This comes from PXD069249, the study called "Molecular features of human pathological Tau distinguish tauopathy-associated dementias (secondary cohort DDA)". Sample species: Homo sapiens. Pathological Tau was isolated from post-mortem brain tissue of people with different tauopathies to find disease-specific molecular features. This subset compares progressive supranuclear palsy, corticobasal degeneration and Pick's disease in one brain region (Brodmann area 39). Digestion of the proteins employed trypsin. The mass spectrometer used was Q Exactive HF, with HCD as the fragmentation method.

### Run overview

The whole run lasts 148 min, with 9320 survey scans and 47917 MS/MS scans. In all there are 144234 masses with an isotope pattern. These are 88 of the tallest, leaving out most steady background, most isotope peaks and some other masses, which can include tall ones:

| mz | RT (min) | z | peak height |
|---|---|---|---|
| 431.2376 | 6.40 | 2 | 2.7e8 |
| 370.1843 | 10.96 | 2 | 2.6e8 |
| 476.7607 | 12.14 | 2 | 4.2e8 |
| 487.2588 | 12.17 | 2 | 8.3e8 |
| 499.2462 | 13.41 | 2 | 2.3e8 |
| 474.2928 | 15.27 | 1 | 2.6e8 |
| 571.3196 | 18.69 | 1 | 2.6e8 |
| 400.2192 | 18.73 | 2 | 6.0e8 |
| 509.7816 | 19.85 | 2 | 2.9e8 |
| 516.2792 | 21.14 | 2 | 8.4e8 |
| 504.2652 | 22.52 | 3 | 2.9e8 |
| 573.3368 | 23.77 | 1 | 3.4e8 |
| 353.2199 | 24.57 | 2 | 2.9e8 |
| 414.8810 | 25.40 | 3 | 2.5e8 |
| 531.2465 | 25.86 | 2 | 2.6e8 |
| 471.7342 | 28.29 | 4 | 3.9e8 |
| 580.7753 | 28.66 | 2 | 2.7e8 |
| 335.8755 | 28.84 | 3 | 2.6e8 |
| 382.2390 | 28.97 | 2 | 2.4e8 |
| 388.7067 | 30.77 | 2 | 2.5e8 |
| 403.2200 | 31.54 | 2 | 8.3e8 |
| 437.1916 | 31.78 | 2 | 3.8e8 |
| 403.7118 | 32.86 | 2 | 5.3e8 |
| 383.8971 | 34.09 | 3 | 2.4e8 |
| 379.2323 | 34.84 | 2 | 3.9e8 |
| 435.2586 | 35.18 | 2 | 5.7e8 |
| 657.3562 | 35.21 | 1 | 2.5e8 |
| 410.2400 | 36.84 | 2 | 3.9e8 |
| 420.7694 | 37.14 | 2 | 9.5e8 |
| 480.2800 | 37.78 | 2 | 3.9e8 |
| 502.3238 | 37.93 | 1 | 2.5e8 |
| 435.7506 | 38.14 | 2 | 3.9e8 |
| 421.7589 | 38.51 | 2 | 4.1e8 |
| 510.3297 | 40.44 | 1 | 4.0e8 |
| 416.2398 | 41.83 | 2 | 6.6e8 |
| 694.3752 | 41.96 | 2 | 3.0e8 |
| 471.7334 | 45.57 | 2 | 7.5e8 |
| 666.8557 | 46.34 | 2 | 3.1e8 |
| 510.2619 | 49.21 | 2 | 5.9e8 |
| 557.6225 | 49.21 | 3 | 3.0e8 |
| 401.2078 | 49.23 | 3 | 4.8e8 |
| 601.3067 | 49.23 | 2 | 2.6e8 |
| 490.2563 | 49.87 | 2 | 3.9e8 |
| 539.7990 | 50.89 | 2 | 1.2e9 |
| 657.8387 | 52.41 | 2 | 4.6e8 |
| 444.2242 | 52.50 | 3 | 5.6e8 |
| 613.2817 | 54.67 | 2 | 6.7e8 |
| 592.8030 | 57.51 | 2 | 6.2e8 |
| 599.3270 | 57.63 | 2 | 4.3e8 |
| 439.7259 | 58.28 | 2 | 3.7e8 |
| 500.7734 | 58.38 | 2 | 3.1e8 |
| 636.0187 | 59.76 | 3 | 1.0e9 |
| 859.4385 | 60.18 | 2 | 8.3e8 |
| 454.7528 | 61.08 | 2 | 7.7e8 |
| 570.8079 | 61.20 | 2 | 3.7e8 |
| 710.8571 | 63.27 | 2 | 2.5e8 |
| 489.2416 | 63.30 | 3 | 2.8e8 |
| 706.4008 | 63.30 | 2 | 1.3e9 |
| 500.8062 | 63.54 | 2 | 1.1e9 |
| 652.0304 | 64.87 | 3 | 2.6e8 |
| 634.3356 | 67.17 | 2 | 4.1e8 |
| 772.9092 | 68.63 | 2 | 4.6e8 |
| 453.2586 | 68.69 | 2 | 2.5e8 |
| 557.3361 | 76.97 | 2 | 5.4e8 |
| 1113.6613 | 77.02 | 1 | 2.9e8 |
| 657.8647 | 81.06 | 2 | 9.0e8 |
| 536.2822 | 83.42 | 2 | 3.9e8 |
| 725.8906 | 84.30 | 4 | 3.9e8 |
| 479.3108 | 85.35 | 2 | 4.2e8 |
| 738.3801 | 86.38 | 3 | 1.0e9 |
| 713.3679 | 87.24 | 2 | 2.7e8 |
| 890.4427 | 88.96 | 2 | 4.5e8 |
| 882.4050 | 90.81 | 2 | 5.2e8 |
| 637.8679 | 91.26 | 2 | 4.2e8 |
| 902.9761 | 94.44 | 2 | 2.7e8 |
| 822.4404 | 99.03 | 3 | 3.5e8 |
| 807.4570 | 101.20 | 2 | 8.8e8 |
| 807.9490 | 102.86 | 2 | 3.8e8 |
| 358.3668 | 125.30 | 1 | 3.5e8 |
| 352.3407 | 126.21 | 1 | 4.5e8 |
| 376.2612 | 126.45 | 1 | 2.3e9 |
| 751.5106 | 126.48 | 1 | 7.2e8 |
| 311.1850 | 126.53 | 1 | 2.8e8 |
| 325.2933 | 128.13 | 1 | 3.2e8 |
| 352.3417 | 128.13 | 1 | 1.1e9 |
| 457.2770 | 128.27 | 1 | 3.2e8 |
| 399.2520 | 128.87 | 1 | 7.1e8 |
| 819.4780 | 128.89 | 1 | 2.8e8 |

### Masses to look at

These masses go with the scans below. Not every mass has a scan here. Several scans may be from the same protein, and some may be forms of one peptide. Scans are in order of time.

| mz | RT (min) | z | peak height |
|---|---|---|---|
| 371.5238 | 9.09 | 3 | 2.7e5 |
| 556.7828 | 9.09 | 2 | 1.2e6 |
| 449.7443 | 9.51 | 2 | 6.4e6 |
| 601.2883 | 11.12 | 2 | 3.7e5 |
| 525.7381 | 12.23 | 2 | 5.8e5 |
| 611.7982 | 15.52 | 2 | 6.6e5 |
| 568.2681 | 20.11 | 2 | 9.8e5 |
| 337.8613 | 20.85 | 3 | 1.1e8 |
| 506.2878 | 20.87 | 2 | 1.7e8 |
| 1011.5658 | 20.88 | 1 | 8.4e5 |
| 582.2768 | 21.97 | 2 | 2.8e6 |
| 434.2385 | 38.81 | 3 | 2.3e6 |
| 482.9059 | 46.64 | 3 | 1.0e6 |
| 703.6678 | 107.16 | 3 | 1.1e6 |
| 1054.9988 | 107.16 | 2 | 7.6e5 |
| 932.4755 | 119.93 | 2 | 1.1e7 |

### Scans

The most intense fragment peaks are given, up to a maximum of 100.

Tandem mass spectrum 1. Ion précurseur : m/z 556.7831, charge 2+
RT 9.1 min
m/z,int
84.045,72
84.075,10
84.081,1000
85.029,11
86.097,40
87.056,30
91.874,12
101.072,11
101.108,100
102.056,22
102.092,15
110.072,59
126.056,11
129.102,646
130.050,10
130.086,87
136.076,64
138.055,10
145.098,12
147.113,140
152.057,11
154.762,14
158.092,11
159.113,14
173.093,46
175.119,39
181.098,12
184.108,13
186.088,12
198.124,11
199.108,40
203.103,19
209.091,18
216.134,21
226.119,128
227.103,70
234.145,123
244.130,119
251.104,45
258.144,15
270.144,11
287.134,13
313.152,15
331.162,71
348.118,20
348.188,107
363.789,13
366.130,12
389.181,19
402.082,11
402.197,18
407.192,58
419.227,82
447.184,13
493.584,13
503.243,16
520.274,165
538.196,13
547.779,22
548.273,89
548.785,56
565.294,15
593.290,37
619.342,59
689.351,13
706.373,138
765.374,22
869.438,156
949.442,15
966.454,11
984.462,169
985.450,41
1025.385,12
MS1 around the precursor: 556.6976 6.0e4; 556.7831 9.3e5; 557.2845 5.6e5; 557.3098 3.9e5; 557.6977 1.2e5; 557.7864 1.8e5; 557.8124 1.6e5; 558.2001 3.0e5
Fragment matches: 147.113 y1, 234.145 y2, 348.188 y3, 419.227 y4, 520.274 y5, 619.342 y6, 706.373 y7, 869.438 y8, 984.462 y9, 244.130 b2, 407.192 b3, 593.290 b5, 765.374 b7, 966.454 b9, 129.102 y1-H2O, 130.086 y1-NH3, 331.162 y3-NH3, 402.197 y4-NH3, 503.243 y5-NH3, 689.351 y7-NH3, 226.119 b2-H2O, 227.103 b2-NH3, 389.181 b3-H2O, 101.108 a1, 216.134 a2, 565.294 a5, 547.779 precursor-H2O²⁺, 548.273 precursor-NH3²⁺, 145.098 internal TA-CO, 158.092 internal AN-CO, 173.093 internal TA, 186.088 internal AN, 251.104 internal YS, 287.134 internal TAN, 348.118 internal DYS-H2O, 366.130 internal DYS, 84.081 imm K-NH3, 87.056 imm N, 136.076 imm Y
Match: KDYSVTANSK (99%)

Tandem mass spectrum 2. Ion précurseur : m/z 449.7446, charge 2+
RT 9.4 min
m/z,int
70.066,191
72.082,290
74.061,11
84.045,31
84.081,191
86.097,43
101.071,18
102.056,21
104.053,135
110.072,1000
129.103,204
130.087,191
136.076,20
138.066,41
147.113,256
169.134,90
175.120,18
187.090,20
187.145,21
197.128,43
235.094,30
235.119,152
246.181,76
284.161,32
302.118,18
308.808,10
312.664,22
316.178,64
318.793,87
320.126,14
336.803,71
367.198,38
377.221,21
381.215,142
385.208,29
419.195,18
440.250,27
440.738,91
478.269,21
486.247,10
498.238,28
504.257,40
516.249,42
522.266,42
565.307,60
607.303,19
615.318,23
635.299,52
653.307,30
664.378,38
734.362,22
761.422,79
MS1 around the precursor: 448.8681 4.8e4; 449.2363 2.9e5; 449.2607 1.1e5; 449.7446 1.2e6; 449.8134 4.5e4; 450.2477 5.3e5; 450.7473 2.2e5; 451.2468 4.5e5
Fragment matches: 147.113 y1, 246.181 y2, 377.221 y3, 478.269 y4, 565.307 y5, 761.422 y7, 381.215 y7²⁺, 235.119 b2, 522.266 b5, 653.307 b6, 129.103 y1-H2O, 130.087 y1-NH3, 316.178 b3-H2O, 504.257 b5-H2O, 635.299 b6-H2O, 734.362 b7-H2O, 440.738 precursor-H2O²⁺, 169.134 internal PV-CO, 197.128 internal PV, 284.161 internal PVS, 302.118 internal STM-H2O, 320.126 internal STM, 385.208 internal PVST, 419.195 internal VSTM, 516.249 internal PVSTM, 615.318 internal PVSTMV, 70.066 imm P, 72.082 imm V, 74.061 imm T, 84.081 imm K-NH3, 104.053 imm M, 110.072 imm H
Match: HPVSTMVK (99%)

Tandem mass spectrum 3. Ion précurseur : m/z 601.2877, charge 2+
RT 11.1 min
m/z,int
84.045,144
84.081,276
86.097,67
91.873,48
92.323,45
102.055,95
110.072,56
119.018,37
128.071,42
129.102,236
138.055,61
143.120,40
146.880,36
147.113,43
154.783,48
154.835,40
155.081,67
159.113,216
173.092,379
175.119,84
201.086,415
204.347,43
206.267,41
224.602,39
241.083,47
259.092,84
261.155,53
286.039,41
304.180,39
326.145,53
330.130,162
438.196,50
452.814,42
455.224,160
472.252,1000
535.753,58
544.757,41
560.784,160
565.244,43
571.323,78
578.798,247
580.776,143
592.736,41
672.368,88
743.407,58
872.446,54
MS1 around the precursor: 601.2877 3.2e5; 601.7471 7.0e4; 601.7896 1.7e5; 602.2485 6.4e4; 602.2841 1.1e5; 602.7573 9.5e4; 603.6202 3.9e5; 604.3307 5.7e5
Fragment matches: 147.113 y1, 261.155 y2, 472.252 y4, 571.323 y5, 672.368 y6, 743.407 y7, 872.446 y8, 201.086 b2, 330.130 b3, 129.102 y1-H2O, 455.224 y4-NH3, 173.092 a2, 241.083 internal EE-H2O, 259.092 internal EE, 326.145 internal PNN, 84.045 imm E-H2O, 84.081 imm K-NH3, 102.055 imm E
Match: AEEEATVPNNK (99%)

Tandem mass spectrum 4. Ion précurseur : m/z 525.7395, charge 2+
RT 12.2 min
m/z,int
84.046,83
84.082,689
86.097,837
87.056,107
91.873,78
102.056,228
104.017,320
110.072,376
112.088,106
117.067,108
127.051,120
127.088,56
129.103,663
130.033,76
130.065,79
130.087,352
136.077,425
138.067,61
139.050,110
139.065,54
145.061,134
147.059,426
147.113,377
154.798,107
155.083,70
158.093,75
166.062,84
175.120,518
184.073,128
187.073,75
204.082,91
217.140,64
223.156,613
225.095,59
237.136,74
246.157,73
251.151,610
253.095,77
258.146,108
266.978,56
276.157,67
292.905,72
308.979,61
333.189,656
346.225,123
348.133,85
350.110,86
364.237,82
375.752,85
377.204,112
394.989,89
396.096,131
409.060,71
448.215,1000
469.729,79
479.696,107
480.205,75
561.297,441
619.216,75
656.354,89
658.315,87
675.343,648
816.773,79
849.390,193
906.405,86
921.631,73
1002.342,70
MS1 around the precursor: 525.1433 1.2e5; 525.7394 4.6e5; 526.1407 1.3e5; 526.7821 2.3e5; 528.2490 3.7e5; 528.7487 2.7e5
Fragment matches: 175.120 y1, 246.157 y2, 333.189 y3, 448.215 y4, 561.297 y5, 675.343 y6, 849.390 y7, 906.405 y8, 145.061 b2, 158.093 y1-NH3, 658.315 y6-NH3, 127.051 b2-H2O, 184.073 b3-H2O, 117.067 a2, 86.097 imm L/I, 87.056 imm N, 112.088 imm R-NH3
Match: GSGC[Propionamide]NLDSAR (90%)

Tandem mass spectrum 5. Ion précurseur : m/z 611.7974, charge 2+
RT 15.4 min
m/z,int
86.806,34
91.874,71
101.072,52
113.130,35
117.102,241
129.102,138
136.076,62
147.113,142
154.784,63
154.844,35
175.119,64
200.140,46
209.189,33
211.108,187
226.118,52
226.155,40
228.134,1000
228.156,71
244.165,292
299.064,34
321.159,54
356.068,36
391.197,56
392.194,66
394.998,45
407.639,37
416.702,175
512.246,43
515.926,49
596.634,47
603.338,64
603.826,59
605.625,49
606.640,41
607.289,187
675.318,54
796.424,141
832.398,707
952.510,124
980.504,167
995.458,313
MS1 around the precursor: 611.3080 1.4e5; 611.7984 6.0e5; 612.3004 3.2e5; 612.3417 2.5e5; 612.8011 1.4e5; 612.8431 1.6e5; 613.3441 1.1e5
Fragment matches: 147.113 y1, 321.159 y2, 392.194 y3, 607.289 y5, 832.398 y7, 416.702 y7²⁺, 995.458 y8, 228.134 b2, 391.197 b3, 129.102 y1-H2O, 211.108 b2-NH3, 200.140 a2, 226.118 internal PQ, 512.246 internal PQSQA, 101.072 imm Q, 136.076 imm Y
Match: VQYPQSQAC[Propionamide]K (99%)

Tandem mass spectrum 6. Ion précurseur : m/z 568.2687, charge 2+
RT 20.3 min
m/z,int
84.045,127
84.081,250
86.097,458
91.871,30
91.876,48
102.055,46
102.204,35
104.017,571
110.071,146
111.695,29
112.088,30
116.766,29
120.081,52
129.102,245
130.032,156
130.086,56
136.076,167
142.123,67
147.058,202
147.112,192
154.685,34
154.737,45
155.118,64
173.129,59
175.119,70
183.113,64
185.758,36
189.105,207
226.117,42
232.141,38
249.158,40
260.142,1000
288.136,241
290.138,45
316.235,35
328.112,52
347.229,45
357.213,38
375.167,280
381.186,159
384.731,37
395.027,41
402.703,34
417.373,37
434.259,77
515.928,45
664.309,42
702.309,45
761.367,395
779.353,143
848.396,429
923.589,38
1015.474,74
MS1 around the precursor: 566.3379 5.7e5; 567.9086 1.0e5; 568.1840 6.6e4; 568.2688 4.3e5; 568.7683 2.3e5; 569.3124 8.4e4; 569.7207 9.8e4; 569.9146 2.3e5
Fragment matches: 147.112 y1, 347.229 y3, 434.259 y4, 664.309 y6, 761.367 y7, 381.186 y7²⁺, 848.396 y8, 288.136 b2, 375.167 b3, 129.102 y1-H2O, 130.086 y1-NH3, 147.058 a1, 260.142 a2, 328.112 internal PDD, 84.081 imm K-NH3, 86.097 imm L/I
Match: C[Propionamide]LSPDDSTVK (99%)

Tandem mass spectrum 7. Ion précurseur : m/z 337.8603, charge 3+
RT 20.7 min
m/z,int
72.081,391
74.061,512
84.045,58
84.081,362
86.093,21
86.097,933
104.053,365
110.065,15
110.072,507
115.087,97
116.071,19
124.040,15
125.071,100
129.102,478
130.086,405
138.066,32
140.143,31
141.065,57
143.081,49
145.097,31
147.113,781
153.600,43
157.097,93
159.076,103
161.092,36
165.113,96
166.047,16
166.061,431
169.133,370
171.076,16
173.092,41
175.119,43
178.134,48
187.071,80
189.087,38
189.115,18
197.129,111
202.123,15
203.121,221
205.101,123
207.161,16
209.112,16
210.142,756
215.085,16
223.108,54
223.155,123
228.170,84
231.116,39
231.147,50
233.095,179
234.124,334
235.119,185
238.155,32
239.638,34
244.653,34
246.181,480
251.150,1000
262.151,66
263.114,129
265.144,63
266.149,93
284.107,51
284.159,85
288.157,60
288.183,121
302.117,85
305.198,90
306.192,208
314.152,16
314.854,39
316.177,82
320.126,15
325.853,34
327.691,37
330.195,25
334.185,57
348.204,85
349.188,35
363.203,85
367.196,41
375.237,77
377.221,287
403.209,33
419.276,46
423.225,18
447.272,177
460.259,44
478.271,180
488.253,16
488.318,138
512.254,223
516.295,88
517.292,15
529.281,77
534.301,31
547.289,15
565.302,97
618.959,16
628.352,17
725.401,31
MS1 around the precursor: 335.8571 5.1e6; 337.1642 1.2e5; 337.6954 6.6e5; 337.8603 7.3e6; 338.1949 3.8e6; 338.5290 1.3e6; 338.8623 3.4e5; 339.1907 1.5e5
Against scan 2, the neutral mass is about 113.08 Da heavier. Recurring here: that scan's y1, y2, y3, y4 and y5. Shifted by that mass: that scan's b2 to 348.204 (b3 here).
Fragment matches: 147.113 y1, 74.061 y1²⁺, 246.181 y2, 377.221 y3, 189.115 y3²⁺, 478.271 y4, 239.638 y4²⁺, 565.302 y5, 251.150 b2, 348.204 b3, 447.272 b4, 534.301 b5, 129.102 y1-H2O, 130.086 y1-NH3, 228.170 y2-H2O, 460.259 y4-H2O, 547.289 y5-H2O, 330.195 b3-H2O, 516.295 b5-H2O, 223.155 a2, 419.276 a4, 161.092 internal ST-CO, 169.133 internal PV-CO, 171.076 internal ST-H2O, 189.087 internal ST, 197.129 internal PV, 203.121 internal MV-CO, 205.101 internal TM-CO, 215.085 internal TM-H2O, 231.116 internal MV, 233.095 internal TM, 235.119 internal HP, 266.149 internal PVS-H2O, 284.159 internal PVS, 288.157 internal VST, 302.117 internal STM-H2O, 320.126 internal STM, 334.185 internal HPV, 72.081 imm V, 84.081 imm K-NH3, 86.097 imm L/I, 104.053 imm M, 110.072 imm H
Match: IHPVSTMVK (99%)

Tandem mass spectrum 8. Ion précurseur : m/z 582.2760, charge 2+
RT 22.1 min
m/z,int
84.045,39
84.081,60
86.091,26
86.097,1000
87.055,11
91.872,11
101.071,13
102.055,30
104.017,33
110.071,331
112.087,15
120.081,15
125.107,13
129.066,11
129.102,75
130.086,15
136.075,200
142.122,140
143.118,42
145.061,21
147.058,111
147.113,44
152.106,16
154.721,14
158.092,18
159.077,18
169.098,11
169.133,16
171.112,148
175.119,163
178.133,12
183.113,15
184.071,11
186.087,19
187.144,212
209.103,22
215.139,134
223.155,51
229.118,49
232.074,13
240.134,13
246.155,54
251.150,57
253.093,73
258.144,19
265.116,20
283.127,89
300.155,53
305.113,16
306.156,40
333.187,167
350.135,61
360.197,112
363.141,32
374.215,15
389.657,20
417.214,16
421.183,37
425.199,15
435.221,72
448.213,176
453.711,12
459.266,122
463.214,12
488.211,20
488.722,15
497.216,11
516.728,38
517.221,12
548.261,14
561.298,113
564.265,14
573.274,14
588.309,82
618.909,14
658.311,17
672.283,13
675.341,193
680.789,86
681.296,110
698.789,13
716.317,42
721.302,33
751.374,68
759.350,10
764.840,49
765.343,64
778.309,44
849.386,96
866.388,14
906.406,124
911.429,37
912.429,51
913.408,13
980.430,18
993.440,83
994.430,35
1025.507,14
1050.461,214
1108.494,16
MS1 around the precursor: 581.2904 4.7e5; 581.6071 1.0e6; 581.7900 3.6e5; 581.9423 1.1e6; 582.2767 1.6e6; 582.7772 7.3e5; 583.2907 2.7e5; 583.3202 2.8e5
Relative to scan 4, the neutral mass is about 113.07 Da heavier. Shared peaks include that scan's y1, y2, y3, y4, y5, y6, y7 and y8.
Fragment matches: 175.119 y1, 246.155 y2, 333.187 y3, 448.213 y4, 561.298 y5, 675.341 y6, 849.386 y7, 425.199 y7²⁺, 906.406 y8, 453.711 y8²⁺, 993.440 y9, 1050.461 y10, 171.112 b2, 258.144 b3, 158.092 y1-NH3, 658.311 y6-NH3, 516.728 y10-H2O²⁺, 517.221 y10-NH3²⁺, 240.134 b3-H2O, 143.118 a2, 573.274 precursor-H2O²⁺, 145.061 internal GS, 159.077 internal SA, 229.118 internal LD, 232.074 internal GC[Propionamide], 86.097 imm L/I, 87.055 imm N, 112.087 imm R-NH3
Match: IGSGC[Propionamide]NLDSAR (99%)

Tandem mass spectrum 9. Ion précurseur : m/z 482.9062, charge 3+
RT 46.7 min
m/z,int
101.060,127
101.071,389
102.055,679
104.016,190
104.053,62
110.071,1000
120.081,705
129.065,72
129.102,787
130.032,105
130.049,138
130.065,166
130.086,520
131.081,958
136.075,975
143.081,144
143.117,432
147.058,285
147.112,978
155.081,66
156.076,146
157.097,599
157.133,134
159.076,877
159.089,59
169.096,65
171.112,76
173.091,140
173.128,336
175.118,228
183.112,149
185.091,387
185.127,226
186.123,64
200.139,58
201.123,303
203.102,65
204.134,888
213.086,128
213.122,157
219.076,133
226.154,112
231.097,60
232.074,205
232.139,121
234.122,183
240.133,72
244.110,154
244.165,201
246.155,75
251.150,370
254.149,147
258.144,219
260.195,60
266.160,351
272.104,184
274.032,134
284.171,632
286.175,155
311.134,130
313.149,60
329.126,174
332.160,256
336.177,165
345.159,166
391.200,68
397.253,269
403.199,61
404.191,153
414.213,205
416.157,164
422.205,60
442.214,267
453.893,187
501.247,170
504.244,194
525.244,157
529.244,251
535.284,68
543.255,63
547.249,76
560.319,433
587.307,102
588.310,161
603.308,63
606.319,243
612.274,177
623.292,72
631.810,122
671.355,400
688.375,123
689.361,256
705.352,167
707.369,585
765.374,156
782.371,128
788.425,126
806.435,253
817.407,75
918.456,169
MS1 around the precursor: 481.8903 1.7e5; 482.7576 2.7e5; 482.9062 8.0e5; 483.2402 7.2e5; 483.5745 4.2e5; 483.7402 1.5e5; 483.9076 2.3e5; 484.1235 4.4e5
Fragment matches: 147.112 y1, 284.171 y2, 397.253 y3, 560.319 y4, 688.375 y5, 817.407 y6, 918.456 y7, 631.810 y10²⁺, 453.893 y11³⁺, 185.091 b2, 416.157 b4, 529.244 b5, 129.102 y1-H2O, 130.086 y1-NH3, 266.160 y2-H2O, 671.355 y5-NH3, 336.177 y5-NH3²⁺, 623.292 y10-NH3²⁺, 612.274 b6-H2O, 157.097 a2, 501.247 a5, 329.126 internal PC[Propionamide]G, 345.159 internal C[Propionamide]GL, 414.213 internal YLH, 543.255 internal PC[Propionamide]GLT, 101.071 imm Q, 102.055 imm E, 110.071 imm H, 136.075 imm Y
Match: SPC[Propionamide]GLTEQYLHK (99%)

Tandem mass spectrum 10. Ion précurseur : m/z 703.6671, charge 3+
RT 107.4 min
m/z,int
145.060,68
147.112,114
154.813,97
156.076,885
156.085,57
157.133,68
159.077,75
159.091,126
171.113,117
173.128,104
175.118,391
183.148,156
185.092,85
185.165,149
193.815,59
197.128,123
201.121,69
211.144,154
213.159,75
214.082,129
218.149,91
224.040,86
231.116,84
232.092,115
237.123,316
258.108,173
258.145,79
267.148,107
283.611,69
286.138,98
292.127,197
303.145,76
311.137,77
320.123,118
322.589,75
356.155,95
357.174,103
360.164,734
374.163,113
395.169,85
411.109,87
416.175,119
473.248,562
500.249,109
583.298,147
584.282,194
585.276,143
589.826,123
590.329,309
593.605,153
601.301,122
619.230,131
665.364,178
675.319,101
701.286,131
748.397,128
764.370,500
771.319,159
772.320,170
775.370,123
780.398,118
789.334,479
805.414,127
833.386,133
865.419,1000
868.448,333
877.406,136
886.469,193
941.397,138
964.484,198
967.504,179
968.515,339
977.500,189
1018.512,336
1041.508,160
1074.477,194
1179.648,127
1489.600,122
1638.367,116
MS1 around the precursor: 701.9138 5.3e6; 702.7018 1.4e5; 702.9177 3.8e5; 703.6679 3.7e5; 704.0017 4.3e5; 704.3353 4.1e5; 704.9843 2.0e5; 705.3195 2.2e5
Fragment matches: 156.076 y1, 303.145 y2, 360.164 y3, 473.248 y4, 601.301 y5, 764.370 y6, 865.419 y7, 964.484 y8, 145.060 b2, 232.092 b3, 374.163 b5, 789.334 b9, 1074.477 b12, 584.282 y5-NH3, 214.082 b3-H2O, 356.155 b5-H2O, 771.319 b9-H2O, 159.077 internal SA, 171.113 internal AV, 173.128 internal VT-CO, 201.121 internal VT, 258.108 internal AAD, 286.138 internal VAD, 292.127 internal YQ, 357.174 internal AVAD, 416.175 internal ADTQ
Match: SGSAADTQAVADAVTYQLGFH (99%)

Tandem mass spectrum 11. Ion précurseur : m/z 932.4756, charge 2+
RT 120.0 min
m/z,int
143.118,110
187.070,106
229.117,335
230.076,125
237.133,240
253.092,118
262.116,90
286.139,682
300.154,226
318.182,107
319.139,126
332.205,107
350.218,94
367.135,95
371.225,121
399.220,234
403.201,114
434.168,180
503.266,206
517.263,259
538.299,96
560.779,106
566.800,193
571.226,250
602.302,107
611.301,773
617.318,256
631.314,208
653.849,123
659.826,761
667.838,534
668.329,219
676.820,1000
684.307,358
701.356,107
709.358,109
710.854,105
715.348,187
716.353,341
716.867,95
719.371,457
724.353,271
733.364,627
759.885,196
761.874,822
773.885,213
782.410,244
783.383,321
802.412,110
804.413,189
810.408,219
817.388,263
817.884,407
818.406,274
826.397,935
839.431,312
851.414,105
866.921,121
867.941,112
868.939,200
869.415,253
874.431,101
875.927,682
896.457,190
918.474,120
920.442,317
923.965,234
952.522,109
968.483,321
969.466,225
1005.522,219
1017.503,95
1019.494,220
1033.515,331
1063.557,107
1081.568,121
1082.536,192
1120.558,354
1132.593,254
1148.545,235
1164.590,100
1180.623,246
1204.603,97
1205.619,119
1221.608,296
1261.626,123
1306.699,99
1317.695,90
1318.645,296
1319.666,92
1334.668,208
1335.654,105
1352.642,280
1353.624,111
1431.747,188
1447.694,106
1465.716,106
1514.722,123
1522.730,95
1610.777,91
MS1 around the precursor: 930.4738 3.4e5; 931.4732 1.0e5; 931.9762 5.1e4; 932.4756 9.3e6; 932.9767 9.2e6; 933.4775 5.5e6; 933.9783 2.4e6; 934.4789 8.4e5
Fragment matches: -
Match: not identified

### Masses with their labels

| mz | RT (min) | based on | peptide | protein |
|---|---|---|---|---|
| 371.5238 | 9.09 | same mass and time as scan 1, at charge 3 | KDYSVTANSK | LDHB |
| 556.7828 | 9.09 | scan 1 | KDYSVTANSK | LDHB |
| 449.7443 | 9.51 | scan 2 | HPVSTMVK | LDHB (or a close relative) |
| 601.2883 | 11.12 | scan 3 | AEEEATVPNNK | LDHB |
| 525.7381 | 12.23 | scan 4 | GSGC[Propionamide]NLDSAR | LDHB (or a close relative) |
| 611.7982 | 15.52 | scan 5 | VQYPQSQAC[Propionamide]K | DYNC1H1 |
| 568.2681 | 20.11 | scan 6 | C[Propionamide]LSPDDSTVK | MAP1A |
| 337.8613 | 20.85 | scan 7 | IHPVSTMVK | LDHB |
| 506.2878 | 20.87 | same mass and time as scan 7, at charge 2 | IHPVSTMVK | LDHB |
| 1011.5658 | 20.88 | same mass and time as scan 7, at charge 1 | IHPVSTMVK | LDHB |
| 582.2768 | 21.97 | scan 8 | IGSGC[Propionamide]NLDSAR | LDHB (or a close relative) |
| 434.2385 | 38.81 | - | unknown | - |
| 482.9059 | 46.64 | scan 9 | SPC[Propionamide]GLTEQYLHK | MAP1A |
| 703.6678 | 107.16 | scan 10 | SGSAADTQAVADAVTYQLGFH | PSMB6 |
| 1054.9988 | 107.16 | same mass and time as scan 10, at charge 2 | SGSAADTQAVADAVTYQLGFH | PSMB6 |
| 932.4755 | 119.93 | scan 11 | unknown | - |

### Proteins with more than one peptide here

- Scans 1, 2, 3, 4, 7 and 8: 6 peptides of L-lactate dehydrogenase B chain (LDHB, P07195). These scans cover residues 13-23, 82-91, 160-170 and 271-279 of its 334 residues. 3 of the peptides could also come from a close relative.
- Scans 6 and 9: 2 peptides of Microtubule-associated protein 1A (MAP1A, P78559). These scans cover residues 984-993 and 1172-1183 of its 2803 residues.